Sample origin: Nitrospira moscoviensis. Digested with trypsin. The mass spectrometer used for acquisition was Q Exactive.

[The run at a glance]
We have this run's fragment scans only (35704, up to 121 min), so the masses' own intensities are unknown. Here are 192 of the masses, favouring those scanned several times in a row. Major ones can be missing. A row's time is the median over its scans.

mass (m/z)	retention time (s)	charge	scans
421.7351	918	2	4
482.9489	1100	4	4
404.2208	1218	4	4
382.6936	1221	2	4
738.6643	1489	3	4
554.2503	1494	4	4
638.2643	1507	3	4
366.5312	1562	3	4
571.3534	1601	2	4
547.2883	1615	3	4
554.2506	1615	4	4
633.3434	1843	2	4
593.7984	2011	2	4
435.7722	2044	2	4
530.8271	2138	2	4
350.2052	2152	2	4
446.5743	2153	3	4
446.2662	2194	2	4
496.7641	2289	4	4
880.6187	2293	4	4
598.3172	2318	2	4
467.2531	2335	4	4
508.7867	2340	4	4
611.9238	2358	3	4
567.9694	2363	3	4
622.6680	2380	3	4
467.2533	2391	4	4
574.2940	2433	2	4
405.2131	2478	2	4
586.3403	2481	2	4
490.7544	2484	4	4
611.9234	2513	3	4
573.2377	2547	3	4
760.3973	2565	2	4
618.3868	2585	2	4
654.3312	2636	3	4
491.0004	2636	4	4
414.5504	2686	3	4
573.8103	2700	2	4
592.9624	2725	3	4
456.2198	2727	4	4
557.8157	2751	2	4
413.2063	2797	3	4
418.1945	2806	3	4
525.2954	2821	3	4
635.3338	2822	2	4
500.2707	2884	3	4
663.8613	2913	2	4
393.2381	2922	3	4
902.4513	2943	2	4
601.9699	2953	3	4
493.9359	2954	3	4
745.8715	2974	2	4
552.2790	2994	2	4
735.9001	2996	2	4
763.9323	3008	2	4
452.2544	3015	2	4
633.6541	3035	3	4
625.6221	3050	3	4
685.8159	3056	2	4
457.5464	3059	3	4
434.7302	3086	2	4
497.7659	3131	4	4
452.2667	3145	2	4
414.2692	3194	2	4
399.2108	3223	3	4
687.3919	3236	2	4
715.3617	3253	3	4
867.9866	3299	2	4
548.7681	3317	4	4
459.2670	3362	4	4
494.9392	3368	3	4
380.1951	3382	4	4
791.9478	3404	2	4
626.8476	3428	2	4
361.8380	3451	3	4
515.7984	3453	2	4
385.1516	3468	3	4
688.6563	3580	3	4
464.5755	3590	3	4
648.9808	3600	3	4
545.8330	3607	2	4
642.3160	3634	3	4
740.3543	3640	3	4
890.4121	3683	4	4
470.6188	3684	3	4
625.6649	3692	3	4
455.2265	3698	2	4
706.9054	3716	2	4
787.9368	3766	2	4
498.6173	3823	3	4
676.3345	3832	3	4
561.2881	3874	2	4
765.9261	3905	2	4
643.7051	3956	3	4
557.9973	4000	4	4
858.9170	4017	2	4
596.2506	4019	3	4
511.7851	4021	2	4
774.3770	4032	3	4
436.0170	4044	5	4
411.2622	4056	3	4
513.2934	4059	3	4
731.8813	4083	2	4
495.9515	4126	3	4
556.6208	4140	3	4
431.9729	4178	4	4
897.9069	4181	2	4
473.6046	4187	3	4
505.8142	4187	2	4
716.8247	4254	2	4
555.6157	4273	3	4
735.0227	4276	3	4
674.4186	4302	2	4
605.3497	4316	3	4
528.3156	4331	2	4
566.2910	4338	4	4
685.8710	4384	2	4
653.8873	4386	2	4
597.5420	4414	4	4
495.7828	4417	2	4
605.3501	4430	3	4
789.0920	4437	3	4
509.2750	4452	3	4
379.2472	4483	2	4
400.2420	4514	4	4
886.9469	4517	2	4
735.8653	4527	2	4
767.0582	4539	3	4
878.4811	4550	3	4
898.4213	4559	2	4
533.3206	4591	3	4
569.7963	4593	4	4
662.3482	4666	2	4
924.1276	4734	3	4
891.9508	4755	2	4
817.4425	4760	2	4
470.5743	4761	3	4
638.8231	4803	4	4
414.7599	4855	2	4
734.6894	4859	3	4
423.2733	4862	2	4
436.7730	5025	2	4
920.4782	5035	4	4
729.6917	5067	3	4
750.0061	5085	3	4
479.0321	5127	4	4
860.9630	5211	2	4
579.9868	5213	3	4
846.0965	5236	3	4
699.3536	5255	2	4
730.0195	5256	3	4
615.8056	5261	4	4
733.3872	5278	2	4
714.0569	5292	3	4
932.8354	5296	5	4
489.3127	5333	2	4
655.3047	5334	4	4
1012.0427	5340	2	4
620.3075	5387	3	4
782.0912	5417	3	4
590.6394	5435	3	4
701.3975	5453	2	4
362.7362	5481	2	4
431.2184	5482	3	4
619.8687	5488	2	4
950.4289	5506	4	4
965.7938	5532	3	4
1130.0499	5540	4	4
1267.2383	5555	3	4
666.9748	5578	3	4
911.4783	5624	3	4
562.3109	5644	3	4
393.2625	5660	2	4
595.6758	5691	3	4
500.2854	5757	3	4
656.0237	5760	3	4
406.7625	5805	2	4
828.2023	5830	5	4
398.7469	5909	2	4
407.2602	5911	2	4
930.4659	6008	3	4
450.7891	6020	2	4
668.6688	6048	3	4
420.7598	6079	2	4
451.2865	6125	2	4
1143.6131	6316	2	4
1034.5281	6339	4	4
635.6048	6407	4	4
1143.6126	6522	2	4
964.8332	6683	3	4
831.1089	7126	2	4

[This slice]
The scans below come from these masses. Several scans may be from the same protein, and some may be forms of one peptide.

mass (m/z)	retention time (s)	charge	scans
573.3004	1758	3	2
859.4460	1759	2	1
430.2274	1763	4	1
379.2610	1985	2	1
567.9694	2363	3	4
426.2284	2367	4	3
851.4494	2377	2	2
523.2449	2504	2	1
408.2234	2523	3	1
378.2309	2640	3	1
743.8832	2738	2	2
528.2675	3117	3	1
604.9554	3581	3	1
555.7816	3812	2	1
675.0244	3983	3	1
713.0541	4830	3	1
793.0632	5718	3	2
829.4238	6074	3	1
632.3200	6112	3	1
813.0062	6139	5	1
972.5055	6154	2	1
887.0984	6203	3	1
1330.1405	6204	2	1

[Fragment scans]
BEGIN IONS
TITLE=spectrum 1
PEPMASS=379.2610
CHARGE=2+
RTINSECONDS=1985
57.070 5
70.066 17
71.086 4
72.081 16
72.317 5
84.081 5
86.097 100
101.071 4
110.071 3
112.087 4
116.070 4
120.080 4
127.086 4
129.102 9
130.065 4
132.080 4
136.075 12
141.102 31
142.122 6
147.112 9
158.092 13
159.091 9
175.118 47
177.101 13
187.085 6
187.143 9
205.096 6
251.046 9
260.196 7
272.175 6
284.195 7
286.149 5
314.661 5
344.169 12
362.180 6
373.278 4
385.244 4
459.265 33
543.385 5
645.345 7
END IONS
Proposed sequence: LTAVLIK
Confidence: probable, 95%
From: Putative (Glutamate-ammonia-ligase) adenylyltransferase, subunit A (Modular protein) (NITMOv2_1289, A0A0K2GAU2)
Explained peaks:
y1: 147.112
y2: 260.196
y3: 373.278
y5: 543.385
b4: 385.244
y1-H2O: 129.102
a2: 187.143
int AVL: 284.195
immonium V: 72.081
immonium K-NH3: 84.081
immonium L/I: 86.097

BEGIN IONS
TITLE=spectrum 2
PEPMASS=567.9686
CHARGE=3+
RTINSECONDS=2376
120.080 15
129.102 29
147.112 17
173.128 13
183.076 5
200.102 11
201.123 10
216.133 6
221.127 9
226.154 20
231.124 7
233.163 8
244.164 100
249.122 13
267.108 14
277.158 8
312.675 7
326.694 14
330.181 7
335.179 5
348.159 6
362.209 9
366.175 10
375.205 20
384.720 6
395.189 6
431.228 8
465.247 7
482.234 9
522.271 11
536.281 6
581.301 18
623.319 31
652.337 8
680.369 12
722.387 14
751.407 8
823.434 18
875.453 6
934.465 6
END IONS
Proposed sequence: SKHEVVAQTVTFMPK
Confidence: secure, 99%
From: Single-stranded DNA-binding protein (ssb, A0A0K2G806)
Explained peaks:
y1: 147.112
y2: 244.164
y3: 375.205
y4: 522.271
y5: 623.319
y6: 722.387
y7: 823.434
b2: 216.133
b4: 482.234
b5: 581.301
b6: 680.369
b7: 751.407
y1-H2O: 129.102
y2-H2O: 226.154
y8-NH3: 934.465
b3-H2O: 335.179
b8-H2O^2+: 431.228
int TV-CO: 173.128
int AQ: 200.102
int TV: 201.123
int TF-CO: 221.127
int TF: 249.122
int HE: 267.108
int HEV: 366.175
int HEVV: 465.247
immonium F: 120.080

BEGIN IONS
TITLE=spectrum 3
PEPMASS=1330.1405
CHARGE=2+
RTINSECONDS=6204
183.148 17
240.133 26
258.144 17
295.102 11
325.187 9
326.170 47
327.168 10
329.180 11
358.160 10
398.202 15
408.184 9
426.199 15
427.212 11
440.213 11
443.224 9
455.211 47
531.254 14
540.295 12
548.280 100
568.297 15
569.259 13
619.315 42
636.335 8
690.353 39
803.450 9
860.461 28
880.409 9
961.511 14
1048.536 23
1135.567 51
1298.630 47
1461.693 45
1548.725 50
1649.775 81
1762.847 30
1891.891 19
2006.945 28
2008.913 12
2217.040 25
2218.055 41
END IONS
Proposed sequence: GSLANPLDEITSYYSSTGLAAPFER
Confidence: secure, 99%
From: Putative (Glutamate-ammonia-ligase) adenylyltransferase, subunit A (Modular protein) (NITMOv2_1289, A0A0K2GAU2)
Explained peaks:
y4: 548.280
y5: 619.315
y6: 690.353
y8: 860.461
y9: 961.511
y10: 1048.536
y11: 1135.567
y12: 1298.630
y13: 1461.693
y14: 1548.725
y15: 1649.775
y16: 1762.847
y17: 1891.891
y18: 2006.945
y20: 2217.040
b3: 258.144
b4: 329.180
b5: 443.224
y4-NH3: 531.254
b3-H2O: 240.133
b5-NH3: 426.199
b7-NH3: 636.335
b9-NH3: 880.409
int NPL: 325.187
int PLD: 326.170
int LDE: 358.160
int NPLD: 440.213
int PLDE: 455.211
int PLDEI: 568.297
y20 iso1: 2218.055

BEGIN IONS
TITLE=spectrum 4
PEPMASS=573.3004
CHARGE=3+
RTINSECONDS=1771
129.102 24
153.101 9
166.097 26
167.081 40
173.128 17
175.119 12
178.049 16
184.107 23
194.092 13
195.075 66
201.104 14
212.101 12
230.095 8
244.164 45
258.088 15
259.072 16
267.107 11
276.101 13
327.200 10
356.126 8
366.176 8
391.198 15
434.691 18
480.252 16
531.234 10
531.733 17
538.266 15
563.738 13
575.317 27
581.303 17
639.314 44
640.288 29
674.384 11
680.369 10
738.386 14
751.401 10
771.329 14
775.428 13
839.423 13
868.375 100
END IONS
Compared with scan 2, the neutral mass is about 16.00 Da heavier. Shared peaks include scan 2's b5, b6, b7 and y2. Moved by the same mass: that scan's y3 to 391.198, y4 to 538.266, y5 to 639.314, y6 to 738.386, y7 to 839.423.
Proposed sequence: SKHEVVAQTVTFM[+15.9949]PK
Confidence: secure, 99%
From: Single-stranded DNA-binding protein (ssb, A0A0K2G806)
Explained peaks:
y2: 244.164
y3: 391.198
y4: 538.266
y5: 639.314
y6: 738.386
y7: 839.423
b5: 581.303
b6: 680.369
b7: 751.401
y1-H2O: 129.102
y3-CH4SO: 327.200
y5-CH4SO: 575.317
y6-CH4SO: 674.384
y7-CH4SO: 775.428
int HEV: 366.176
Apparently also in the isolation window: QM[+15.9949]PMC[+57.0215]GFTR/2 at m/z 572.24, with y1 175.119, b2 276.101, y4 480.252, y5 640.288, y6 771.329, y7 868.375

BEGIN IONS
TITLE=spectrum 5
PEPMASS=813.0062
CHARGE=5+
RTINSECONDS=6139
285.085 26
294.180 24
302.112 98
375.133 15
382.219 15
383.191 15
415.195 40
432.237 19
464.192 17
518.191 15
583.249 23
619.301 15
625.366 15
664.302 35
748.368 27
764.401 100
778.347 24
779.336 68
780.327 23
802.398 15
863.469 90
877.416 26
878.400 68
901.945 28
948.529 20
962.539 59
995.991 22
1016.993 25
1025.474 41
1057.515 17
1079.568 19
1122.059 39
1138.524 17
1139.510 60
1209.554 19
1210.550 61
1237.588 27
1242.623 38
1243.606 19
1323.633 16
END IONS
Proposed sequence: RPQPGIDVVC[+57.0215]DLEEPLPLTEGAADFVYMSHVIEHVK
Confidence: probable, 90%
From: Uncharacterized protein (NITMOv2_3515, A0A0K2GH28)
Explained peaks:
y5: 625.366
y8: 948.529
y9: 1079.568
y10: 1242.623
y13^2+: 802.398
y16^2+: 901.945
y18^2+: 1016.993
y20^2+: 1122.059
y20^3+: 748.368
b3: 382.219
b7: 764.401
b8: 863.469
b8^2+: 432.237
b9: 962.539
b11: 1237.588
b11^2+: 619.301
int VC[+57.0215]D: 375.133
int PGID: 383.191
int C[+57.0215]DLE: 518.191

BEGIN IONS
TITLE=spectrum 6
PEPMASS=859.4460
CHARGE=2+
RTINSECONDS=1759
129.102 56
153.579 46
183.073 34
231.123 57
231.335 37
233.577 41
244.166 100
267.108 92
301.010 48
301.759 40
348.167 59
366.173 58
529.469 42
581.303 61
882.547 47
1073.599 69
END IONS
Proposed sequence: SKHEVVAQTVTFM[+15.9949]PK
Confidence: uncertain, 60%
From: Single-stranded DNA-binding protein (ssb, A0A0K2G806), if the peptide is right
Explained peaks:
y2: 244.166
b5: 581.303
y1-H2O: 129.102
y10-CH4SO: 1073.599

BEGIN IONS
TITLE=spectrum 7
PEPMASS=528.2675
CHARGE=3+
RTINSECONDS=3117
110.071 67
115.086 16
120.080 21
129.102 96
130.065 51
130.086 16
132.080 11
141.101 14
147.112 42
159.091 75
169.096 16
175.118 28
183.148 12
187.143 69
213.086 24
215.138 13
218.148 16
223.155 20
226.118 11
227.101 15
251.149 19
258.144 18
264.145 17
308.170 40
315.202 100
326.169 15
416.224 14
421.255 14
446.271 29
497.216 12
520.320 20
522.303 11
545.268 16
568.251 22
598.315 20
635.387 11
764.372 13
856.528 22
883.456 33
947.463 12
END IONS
Proposed sequence: QFTHALTWAPDPAK
Confidence: probable, 90%
From: Putative (Glutamate-ammonia-ligase) adenylyltransferase, subunit A (Modular protein) (NITMOv2_1289, A0A0K2GAU2)
Explained peaks:
y1: 147.112
y2: 218.148
y3: 315.202
y5^2+: 264.145
y6: 598.315
y1-H2O: 129.102
y1-NH3: 130.086
b4-NH3: 497.216
b5-NH3: 568.251
immonium H: 110.071
immonium F: 120.080
immonium W: 159.091

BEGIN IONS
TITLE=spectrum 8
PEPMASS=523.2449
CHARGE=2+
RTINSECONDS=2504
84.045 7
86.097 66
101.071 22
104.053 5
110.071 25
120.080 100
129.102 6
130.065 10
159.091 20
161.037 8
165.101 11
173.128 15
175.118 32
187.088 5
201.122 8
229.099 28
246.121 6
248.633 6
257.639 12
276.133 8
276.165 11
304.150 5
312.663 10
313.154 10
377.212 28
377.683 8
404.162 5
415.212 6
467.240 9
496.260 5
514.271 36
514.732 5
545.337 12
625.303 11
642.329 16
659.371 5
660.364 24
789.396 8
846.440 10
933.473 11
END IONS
Proposed sequence: C[+39.9949]IFQHTTR
Confidence: favoured, 75%
From: Uncharacterized protein (NITMOv2_0589, A0A0K2G7W9), if the peptide is right
Explained peaks:
y1: 175.118
y2: 276.165
y3: 377.212
y4: 514.271
y4^2+: 257.639
y5: 642.329
y6: 789.396
b3: 404.162
y4-H2O: 496.260
y4-H2O^2+: 248.633
y5-NH3: 625.303
y5-H2O^2+: 312.663
y5-NH3^2+: 313.154
a2: 229.099
precursor-NH3^2+: 514.732
int FQ: 276.133
immonium Q-NH3: 84.045
immonium L/I: 86.097
immonium Q: 101.071
immonium H: 110.071
immonium F: 120.080

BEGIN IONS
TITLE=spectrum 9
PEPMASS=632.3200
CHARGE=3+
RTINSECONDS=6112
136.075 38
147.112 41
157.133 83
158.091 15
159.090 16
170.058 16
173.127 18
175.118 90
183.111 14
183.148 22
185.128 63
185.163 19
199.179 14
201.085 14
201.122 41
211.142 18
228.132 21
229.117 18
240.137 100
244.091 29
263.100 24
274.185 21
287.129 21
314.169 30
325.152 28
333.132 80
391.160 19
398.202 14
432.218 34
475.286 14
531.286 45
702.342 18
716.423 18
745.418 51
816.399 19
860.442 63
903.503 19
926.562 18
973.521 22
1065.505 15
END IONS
Proposed sequence: ALEAFDQFLDLTVQER
Confidence: secure, 99%
From: Putative (Glutamate-ammonia-ligase) adenylyltransferase, subunit A (Modular protein) (NITMOv2_1289, A0A0K2GAU2)
Explained peaks:
y1: 175.118
y3: 432.218
y4: 531.286
y6: 745.418
y7: 860.442
y8: 973.521
b2: 185.128
b3: 314.169
y1-NH3: 158.091
a2: 157.133
int FDQ: 391.160

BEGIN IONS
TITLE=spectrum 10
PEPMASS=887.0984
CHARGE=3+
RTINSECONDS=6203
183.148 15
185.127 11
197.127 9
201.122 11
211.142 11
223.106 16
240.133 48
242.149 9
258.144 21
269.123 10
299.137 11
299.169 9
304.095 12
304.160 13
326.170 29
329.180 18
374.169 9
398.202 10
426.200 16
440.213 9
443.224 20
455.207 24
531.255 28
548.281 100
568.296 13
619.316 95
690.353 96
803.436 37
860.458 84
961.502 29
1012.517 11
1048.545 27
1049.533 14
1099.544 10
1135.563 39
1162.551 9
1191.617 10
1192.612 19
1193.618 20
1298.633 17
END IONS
The same neutral mass as scan 3, at another charge and at about the same time. Shared peaks include scan 3's y4, y5, y6, y8, y9, y10, y11 and y12.
Proposed sequence: GSLANPLDEITSYYSSTGLAAPFER
Confidence: secure, 99%
From: Putative (Glutamate-ammonia-ligase) adenylyltransferase, subunit A (Modular protein) (NITMOv2_1289, A0A0K2GAU2)
Explained peaks:
y2: 304.160
y4: 548.281
y5: 619.316
y6: 690.353
y7: 803.436
y8: 860.458
y9: 961.502
y10: 1048.545
y11: 1135.563
y12: 1298.633
b3: 258.144
b4: 329.180
b5: 443.224
y4-NH3: 531.255
b3-H2O: 240.133
b5-NH3: 426.200
int PL-CO: 183.148
int LA: 185.127
int SL: 201.122
int PL: 211.142
int GLA: 242.149
int LAN: 299.169
int PLD: 326.170
int PFE: 374.169
int NPLD: 440.213
int PLDEI: 568.296

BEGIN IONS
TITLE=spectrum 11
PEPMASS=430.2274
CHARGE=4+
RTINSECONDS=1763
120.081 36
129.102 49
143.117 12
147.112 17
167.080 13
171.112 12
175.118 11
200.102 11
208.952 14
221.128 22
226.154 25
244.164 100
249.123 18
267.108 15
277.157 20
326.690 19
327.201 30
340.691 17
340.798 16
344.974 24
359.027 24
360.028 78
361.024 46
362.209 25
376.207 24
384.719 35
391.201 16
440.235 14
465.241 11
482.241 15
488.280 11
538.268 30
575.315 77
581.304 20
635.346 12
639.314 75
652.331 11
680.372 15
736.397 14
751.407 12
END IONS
The same neutral mass as scan 4, in a different charge state and at about the same time. Recurring here: scan 4's b5, b6, b7, y2, y3, y4 and y5.
Proposed sequence: SKHEVVAQTVTFM[+15.9949]PK
Confidence: secure, 99%
From: Single-stranded DNA-binding protein (ssb, A0A0K2G806)
Explained peaks:
y1: 147.112
y2: 244.164
y3: 391.201
y4: 538.268
y5: 639.314
b4: 482.241
b5: 581.304
b6: 680.372
b6^2+: 340.691
b7: 751.407
b7^2+: 376.207
b8^2+: 440.235
y1-H2O: 129.102
y2-H2O: 226.154
y3-CH4SO: 327.201
y5-CH4SO: 575.315
int HEVV: 465.241
immonium F: 120.081

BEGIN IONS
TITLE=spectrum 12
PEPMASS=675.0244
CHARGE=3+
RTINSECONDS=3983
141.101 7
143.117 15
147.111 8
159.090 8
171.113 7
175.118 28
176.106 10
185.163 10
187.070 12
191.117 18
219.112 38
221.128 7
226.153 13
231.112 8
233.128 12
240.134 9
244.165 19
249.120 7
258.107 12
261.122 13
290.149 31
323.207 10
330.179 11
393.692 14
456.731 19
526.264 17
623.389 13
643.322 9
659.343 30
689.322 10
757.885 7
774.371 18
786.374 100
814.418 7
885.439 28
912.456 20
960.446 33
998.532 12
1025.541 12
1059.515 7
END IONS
Proposed sequence: VC[+57.0215]KPGAAVEIIVPYYTSR
Confidence: probable, 90%
From: Uncharacterized protein (NITMOv2_3515, A0A0K2GH28)
Explained peaks:
y1: 175.118
y4: 526.264
y5: 689.322
y6: 786.374
y6^2+: 393.692
y7: 885.439
y8: 998.532
b9: 912.456
b9^2+: 456.731
b10: 1025.541

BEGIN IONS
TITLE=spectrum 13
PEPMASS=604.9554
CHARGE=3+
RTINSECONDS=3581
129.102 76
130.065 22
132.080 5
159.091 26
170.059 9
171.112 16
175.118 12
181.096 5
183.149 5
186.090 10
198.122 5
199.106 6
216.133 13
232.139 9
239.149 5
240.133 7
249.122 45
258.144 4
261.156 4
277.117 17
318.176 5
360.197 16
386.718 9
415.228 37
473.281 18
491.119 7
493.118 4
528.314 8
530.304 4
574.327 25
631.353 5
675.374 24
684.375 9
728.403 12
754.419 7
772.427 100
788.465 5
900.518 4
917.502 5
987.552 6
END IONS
Proposed sequence: not identified

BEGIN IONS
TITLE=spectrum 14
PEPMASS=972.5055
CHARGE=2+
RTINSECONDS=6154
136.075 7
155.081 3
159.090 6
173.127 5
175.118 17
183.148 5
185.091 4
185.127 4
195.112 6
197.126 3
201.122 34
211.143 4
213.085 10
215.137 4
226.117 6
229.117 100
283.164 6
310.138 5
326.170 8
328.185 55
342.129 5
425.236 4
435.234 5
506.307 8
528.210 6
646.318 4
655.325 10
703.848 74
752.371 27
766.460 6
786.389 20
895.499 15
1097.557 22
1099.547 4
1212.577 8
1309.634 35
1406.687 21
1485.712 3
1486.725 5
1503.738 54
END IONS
Proposed sequence: DLVLPPPDSDEFIFLAR
Confidence: secure, 99%
From: Putative (Glutamate-ammonia-ligase) adenylyltransferase, subunit A (Modular protein) (NITMOv2_1289, A0A0K2GAU2)
Explained peaks:
y1: 175.118
y4: 506.307
y6: 766.460
y7: 895.499
y9: 1097.557
y10: 1212.577
y11: 1309.634
y11^2+: 655.325
y12: 1406.687
y12^2+: 703.848
y13: 1503.738
y13^2+: 752.371
b2: 229.117
b3: 328.185
y11-H2O^2+: 646.318
y13-NH3: 1486.725
a2: 201.122
int LP-CO: 183.148
int PD-CO: 185.091
int LA: 185.127
int PP: 195.112
int LP: 211.143
int PD: 213.085
int PPD: 310.138

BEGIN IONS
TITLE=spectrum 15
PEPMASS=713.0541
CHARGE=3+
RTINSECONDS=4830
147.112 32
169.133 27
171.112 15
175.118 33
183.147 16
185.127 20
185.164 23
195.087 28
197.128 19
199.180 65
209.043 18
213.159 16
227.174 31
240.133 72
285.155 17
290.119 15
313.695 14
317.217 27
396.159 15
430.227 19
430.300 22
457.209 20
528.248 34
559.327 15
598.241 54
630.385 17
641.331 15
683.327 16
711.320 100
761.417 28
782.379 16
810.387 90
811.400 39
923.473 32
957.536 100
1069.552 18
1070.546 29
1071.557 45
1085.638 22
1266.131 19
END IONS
Proposed sequence: HGNSMALVIEKPVMEAIGIK
Confidence: secure, 99%
From: SpoVT-AbrB domain-containing protein (NITMOv2_0897, A0A0K2G9Q7)
Explained peaks:
y1: 147.112
y3: 317.217
y4: 430.300
y6: 630.385
y7: 761.417
y9: 957.536
y10: 1085.638
b2: 195.087
b4: 396.159
b6: 598.241
b7: 711.320
b8: 810.387
b9: 923.473
a7: 683.327
int PV-CO: 169.133
int IG: 171.112
int AL: 185.127
int LV-CO: 185.164
int PV: 197.128
int LV: 213.159
int PVME: 457.209
int PVMEA: 528.248
int PVMEAI: 641.331

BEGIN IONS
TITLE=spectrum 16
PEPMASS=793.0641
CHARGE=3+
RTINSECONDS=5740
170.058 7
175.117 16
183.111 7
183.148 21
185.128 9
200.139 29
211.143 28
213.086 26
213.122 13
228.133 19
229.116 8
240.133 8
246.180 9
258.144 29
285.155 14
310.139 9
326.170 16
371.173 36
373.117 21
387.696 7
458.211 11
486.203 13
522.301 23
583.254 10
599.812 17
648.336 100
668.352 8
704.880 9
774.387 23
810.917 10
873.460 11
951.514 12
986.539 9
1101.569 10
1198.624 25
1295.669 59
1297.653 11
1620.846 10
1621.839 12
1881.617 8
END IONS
Proposed sequence: SAVEPLC[+57.0215]PDIPPDIVHDFISR
Confidence: secure, 99%
From: Putative (Glutamate-ammonia-ligase) adenylyltransferase, subunit A (Modular protein) (NITMOv2_1289, A0A0K2GAU2)
Explained peaks:
y1: 175.117
y4: 522.301
y6: 774.387
y6^2+: 387.696
y7: 873.460
y8: 986.539
y9: 1101.569
y10: 1198.624
y10^2+: 599.812
y11: 1295.669
y11^2+: 648.336
y12^2+: 704.880
y14: 1620.846
y14^2+: 810.917
b3: 258.144
b3-H2O: 240.133
int PL-CO: 183.148
int PL: 211.143
int PD: 213.086
int VE: 229.116
int PPD: 310.139
int VEP: 326.170
int PLC[+57.0215]: 371.173
int C[+57.0215]PD: 373.117
int LC[+57.0215]PD: 486.203
int PLC[+57.0215]PD: 583.254
y14 iso1: 1621.839

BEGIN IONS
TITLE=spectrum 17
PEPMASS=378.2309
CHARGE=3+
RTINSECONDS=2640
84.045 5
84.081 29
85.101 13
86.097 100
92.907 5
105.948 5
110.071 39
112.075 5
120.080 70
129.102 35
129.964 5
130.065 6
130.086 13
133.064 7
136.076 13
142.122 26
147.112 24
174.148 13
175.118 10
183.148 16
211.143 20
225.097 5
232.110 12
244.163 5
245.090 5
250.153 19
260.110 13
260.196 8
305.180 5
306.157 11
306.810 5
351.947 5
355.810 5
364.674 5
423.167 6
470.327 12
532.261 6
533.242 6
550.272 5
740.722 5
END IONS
Proposed sequence: QHGNLLPLLK
Confidence: probable, 90%
From: Putative (Glutamate-ammonia-ligase) adenylyltransferase, subunit A (Modular protein) (NITMOv2_1289, A0A0K2GAU2)
Explained peaks:
y1: 147.112
y2: 260.196
y4: 470.327
b5: 550.272
y1-H2O: 129.102
y1-NH3: 130.086
b5-H2O: 532.261
b5-NH3: 533.242
immonium Q-NH3: 84.045
immonium K-NH3: 84.081
immonium L/I: 86.097
immonium H: 110.071

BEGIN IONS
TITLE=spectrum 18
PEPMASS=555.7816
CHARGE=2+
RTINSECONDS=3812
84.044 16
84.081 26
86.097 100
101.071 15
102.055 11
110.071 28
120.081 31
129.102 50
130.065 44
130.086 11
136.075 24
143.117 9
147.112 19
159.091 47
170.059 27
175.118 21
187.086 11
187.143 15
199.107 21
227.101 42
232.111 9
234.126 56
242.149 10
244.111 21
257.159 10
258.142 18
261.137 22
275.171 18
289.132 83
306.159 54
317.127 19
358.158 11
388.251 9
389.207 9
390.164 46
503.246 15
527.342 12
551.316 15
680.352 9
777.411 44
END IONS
Proposed sequence: WFPEYLQK
Confidence: secure, 99%
From: Uncharacterized protein (NITMOv2_3515, A0A0K2GH28)
Explained peaks:
y1: 147.112
y2: 275.171
y3: 388.251
y4: 551.316
y5: 680.352
y6: 777.411
y6^2+: 389.207
y1-H2O: 129.102
y1-NH3: 130.086
y2-H2O: 257.159
y2-NH3: 258.142
a2: 306.159
int PEY: 390.164
int PEYL: 503.246
immonium E-H2O: 84.044
immonium K-NH3: 84.081
immonium L/I: 86.097
immonium Q: 101.071
immonium E: 102.055
immonium F: 120.081
immonium Y: 136.075
immonium W: 159.091

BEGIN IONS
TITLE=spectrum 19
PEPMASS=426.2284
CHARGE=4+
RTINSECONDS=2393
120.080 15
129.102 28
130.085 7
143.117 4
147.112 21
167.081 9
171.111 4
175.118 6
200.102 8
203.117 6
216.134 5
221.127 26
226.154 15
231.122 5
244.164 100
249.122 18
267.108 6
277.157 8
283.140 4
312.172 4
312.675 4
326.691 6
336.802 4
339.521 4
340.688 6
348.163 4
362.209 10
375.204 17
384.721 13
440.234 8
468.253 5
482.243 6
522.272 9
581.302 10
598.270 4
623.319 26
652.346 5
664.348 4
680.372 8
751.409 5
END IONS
The same neutral mass as scan 2, in a different charge state and at about the same time. Recurring here: that scan's b5, b6, b7, y1, y2, y3, y4 and y5.
Proposed sequence: SKHEVVAQTVTFMPK
Confidence: secure, 99%
From: Single-stranded DNA-binding protein (ssb, A0A0K2G806)
Explained peaks:
y1: 147.112
y2: 244.164
y3: 375.204
y4: 522.272
y5: 623.319
b2: 216.134
b5: 581.302
b6: 680.372
b6^2+: 340.688
b7: 751.409
b8^2+: 440.234
b12^2+: 664.348
y1-H2O: 129.102
y1-NH3: 130.085
y2-H2O: 226.154
int VA-CO: 143.117
int VA: 171.111
int AQ: 200.102
int TF-CO: 221.127
int TF: 249.122
int HE: 267.108
immonium F: 120.080

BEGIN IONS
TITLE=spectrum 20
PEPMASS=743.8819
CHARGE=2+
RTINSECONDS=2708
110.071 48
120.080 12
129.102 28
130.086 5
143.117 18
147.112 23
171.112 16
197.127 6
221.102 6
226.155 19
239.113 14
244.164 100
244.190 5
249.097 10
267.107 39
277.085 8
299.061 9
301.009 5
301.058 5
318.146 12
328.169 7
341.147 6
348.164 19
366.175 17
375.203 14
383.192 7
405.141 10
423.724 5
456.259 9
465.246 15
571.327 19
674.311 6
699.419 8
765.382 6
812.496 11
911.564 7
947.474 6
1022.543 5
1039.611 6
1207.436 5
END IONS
Relative to scan 2, this peptide measures about 215.13 Da lighter. The peaks in common include scan 2's y1, y2 and y3. Shifted by that mass: that scan's b4 to 267.107 (b2 here), b5 to 366.175 (b3 here), b6 to 465.246 (b4 here).
Proposed sequence: HEVVAQTVTFMPK
Confidence: probable, 90%
From: Single-stranded DNA-binding protein (ssb, A0A0K2G806)
Explained peaks:
y1: 147.112
y2: 244.164
y3: 375.203
y9: 1022.543
b2: 267.107
b3: 366.175
b4: 465.246
b7: 765.382
b7^2+: 383.192
y1-H2O: 129.102
y1-NH3: 130.086
y2-H2O: 226.155
b2-H2O: 249.097
b3-H2O: 348.164
b8-H2O^2+: 423.724
b9-H2O: 947.474
a2: 239.113
immonium H: 110.071
immonium F: 120.080
Apparently also in the isolation window: GIM[+15.9949]EQVIKPVMPK/2 at m/z 743.41, with b2 171.112, b3 318.146, y5 571.327, b6 674.311, y6 699.419, y7 812.496, y8 911.564

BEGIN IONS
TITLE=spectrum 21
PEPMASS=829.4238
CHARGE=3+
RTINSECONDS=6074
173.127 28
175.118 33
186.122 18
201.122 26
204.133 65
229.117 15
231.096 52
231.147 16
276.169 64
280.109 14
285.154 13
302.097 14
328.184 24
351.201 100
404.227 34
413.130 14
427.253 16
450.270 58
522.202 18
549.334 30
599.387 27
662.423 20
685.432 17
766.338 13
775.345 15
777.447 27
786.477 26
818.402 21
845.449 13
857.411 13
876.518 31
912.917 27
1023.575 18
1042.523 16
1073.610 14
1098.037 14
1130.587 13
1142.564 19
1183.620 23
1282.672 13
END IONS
Proposed sequence: FKQGDELKEEVC[+57.0215]FVDIVVFGK
Confidence: secure, 99%
From: Single-stranded DNA-binding protein (ssb, A0A0K2G806)
Explained peaks:
y2: 204.133
y3: 351.201
y4: 450.270
y5: 549.334
y6: 662.423
y7: 777.447
y8: 876.518
y9: 1023.575
y10: 1183.620
y11: 1282.672
b2: 276.169
b3: 404.227
b7: 818.402
b15^2+: 912.917
y2-H2O: 186.122
int EV-CO: 201.122
int EV: 229.117
int GDE: 302.097
int VDI: 328.184
int VDIV: 427.253
int C[+57.0215]FVD: 522.202

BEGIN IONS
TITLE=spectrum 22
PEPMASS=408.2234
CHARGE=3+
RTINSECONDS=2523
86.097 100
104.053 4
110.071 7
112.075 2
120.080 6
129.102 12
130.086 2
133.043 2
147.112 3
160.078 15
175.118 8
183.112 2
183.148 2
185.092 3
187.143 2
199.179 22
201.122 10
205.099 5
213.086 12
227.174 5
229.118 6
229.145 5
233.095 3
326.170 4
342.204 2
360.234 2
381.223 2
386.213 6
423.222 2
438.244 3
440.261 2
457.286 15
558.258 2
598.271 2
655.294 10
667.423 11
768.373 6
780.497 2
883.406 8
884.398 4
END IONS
Proposed sequence: IIIDLGC[+57.0215]GPHK
Confidence: secure, 99%
From: Uncharacterized protein (NITMOv2_3515, A0A0K2GH28)
Explained peaks:
y1: 147.112
y3: 381.223
y4: 438.244
y5: 598.271
y6: 655.294
y7: 768.373
y8: 883.406
b2: 227.174
y1-H2O: 129.102
y1-NH3: 130.086
a2: 199.179
int ID-CO: 201.122
int ID: 229.118
immonium L/I: 86.097
immonium H: 110.071
immonium C(cam): 133.043
Apparently also in the isolation window: MTPDLPIPGKR/3 at m/z 408.90, with y1 175.118, b2 233.095, y3 360.234, y4 457.286, b5 558.258, y6 667.423

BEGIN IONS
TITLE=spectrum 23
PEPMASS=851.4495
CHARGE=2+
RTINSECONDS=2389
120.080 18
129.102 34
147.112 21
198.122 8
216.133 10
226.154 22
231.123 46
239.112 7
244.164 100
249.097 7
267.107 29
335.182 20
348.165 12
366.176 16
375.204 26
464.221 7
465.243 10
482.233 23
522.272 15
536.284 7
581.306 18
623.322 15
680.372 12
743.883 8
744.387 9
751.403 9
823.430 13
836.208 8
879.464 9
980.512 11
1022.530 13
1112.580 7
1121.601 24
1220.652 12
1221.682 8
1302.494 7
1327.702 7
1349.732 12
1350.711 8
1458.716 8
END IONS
Same neutral mass as scan 19, at another charge and at about the same time. The peaks in common include that scan's b5, b6, b7, y1, y2, y3, y4 and y5.
Proposed sequence: SKHEVVAQTVTFMPK
Confidence: secure, 99%
From: Single-stranded DNA-binding protein (ssb, A0A0K2G806)
Explained peaks:
y1: 147.112
y2: 244.164
y3: 375.204
y4: 522.272
y5: 623.322
y7: 823.430
y9: 1022.530
y10: 1121.601
y11: 1220.652
y12: 1349.732
y13^2+: 743.883
b2: 216.133
b4: 482.233
b5: 581.306
b6: 680.372
b7: 751.403
b8: 879.464
b9: 980.512
b12: 1327.702
b13: 1458.716
y1-H2O: 129.102
y2-H2O: 226.154
b2-H2O: 198.122
b3-H2O: 335.182
b4-H2O: 464.221
int HE-CO: 239.112
int HE-H2O: 249.097
int HE: 267.107
int HEV-H2O: 348.165
int HEV: 366.176
int HEVV: 465.243
immonium F: 120.080
y13^2+ iso1: 744.387

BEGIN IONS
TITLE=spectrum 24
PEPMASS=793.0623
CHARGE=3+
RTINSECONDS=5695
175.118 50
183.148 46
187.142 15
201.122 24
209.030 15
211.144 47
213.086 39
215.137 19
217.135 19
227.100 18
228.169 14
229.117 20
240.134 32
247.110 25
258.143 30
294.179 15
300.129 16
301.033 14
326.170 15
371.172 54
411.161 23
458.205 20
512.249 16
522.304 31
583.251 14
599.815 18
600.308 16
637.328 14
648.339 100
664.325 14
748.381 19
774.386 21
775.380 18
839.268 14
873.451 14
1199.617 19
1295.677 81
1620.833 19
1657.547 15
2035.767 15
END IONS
Same precursor as scan 16. Recurring here: scan 16's y1, y4, y6, y7, y10^2+, y11, y11^2+ and y14.
Proposed sequence: SAVEPLC[+57.0215]PDIPPDIVHDFISR
Confidence: probable, 90%
From: Putative (Glutamate-ammonia-ligase) adenylyltransferase, subunit A (Modular protein) (NITMOv2_1289, A0A0K2GAU2)
Explained peaks:
y1: 175.118
y4: 522.304
y5: 637.328
y6: 774.386
y7: 873.451
y10^2+: 599.815
y11: 1295.677
y11^2+: 648.339
y14: 1620.833
b3: 258.143
b3-H2O: 240.134
int VEP: 326.170
int PLC[+57.0215]: 371.172
int PLC[+57.0215]PD: 583.251

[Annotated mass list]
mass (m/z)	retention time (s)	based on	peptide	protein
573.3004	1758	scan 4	SKHEVVAQTVTFM[+15.9949]PK	ssb
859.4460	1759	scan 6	SKHEVVAQTVTFM[+15.9949]PK (uncertain)	ssb, if the peptide is right
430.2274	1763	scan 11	SKHEVVAQTVTFM[+15.9949]PK	ssb
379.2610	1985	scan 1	LTAVLIK	Putative (Glutamate-ammonia-ligase) adenylyltransferase, subunit A (Modular protein) (A0A0K2GAU2)
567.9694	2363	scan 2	SKHEVVAQTVTFMPK	ssb
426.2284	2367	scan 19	SKHEVVAQTVTFMPK	ssb
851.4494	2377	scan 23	SKHEVVAQTVTFMPK	ssb
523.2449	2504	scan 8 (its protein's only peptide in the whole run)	C[+39.9949]IFQHTTR (uncertain)	Uncharacterized protein (A0A0K2G7W9), if the peptide is right (rests on one peptide)
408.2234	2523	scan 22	IIIDLGC[+57.0215]GPHK	Uncharacterized protein (A0A0K2GH28)
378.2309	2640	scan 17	QHGNLLPLLK	Putative (Glutamate-ammonia-ligase) adenylyltransferase, subunit A (Modular protein) (A0A0K2GAU2)
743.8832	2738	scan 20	HEVVAQTVTFMPK	ssb
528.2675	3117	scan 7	QFTHALTWAPDPAK	Putative (Glutamate-ammonia-ligase) adenylyltransferase, subunit A (Modular protein) (A0A0K2GAU2)
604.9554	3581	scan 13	unknown	-
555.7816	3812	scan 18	WFPEYLQK	Uncharacterized protein (A0A0K2GH28)
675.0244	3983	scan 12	VC[+57.0215]KPGAAVEIIVPYYTSR	Uncharacterized protein (A0A0K2GH28)
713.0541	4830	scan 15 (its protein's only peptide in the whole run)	HGNSMALVIEKPVMEAIGIK	SpoVT-AbrB domain-containing protein (A0A0K2G9Q7) (rests on one peptide)
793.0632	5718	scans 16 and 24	SAVEPLC[+57.0215]PDIPPDIVHDFISR	Putative (Glutamate-ammonia-ligase) adenylyltransferase, subunit A (Modular protein) (A0A0K2GAU2)
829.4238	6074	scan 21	FKQGDELKEEVC[+57.0215]FVDIVVFGK	ssb
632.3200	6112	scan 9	ALEAFDQFLDLTVQER	Putative (Glutamate-ammonia-ligase) adenylyltransferase, subunit A (Modular protein) (A0A0K2GAU2)
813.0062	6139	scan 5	RPQPGIDVVC[+57.0215]DLEEPLPLTEGAADFVYMSHVIEHVK	Uncharacterized protein (A0A0K2GH28)
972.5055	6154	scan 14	DLVLPPPDSDEFIFLAR	Putative (Glutamate-ammonia-ligase) adenylyltransferase, subunit A (Modular protein) (A0A0K2GAU2)
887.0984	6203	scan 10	GSLANPLDEITSYYSSTGLAAPFER	Putative (Glutamate-ammonia-ligase) adenylyltransferase, subunit A (Modular protein) (A0A0K2GAU2)
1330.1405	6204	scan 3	GSLANPLDEITSYYSSTGLAAPFER	Putative (Glutamate-ammonia-ligase) adenylyltransferase, subunit A (Modular protein) (A0A0K2GAU2)

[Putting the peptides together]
- Scans 1, 3, 7, 9, 10, 14, 16, 17 and 24: 7 peptides of Putative (Glutamate-ammonia-ligase) adenylyltransferase, subunit A (Modular protein) (NITMOv2_1289, A0A0K2GAU2). These scans cover residues 13-33, 279-315, 354-363, 539-563 and 697-713 of its 751 residues.
- Scans 2, 4, 11, 19, 20, 21 and 23: 3 peptides of Single-stranded DNA-binding protein (ssb, A0A0K2G806). These scans cover residues 39-59 and 94-108 of its 136 residues. Scan 6 may belong here too.
- Scans 5, 12, 18 and 22: 4 peptides of Uncharacterized protein (NITMOv2_3515, A0A0K2GH28). These scans cover residues 45-55, 65-100, 112-129 and 176-183 of its 206 residues.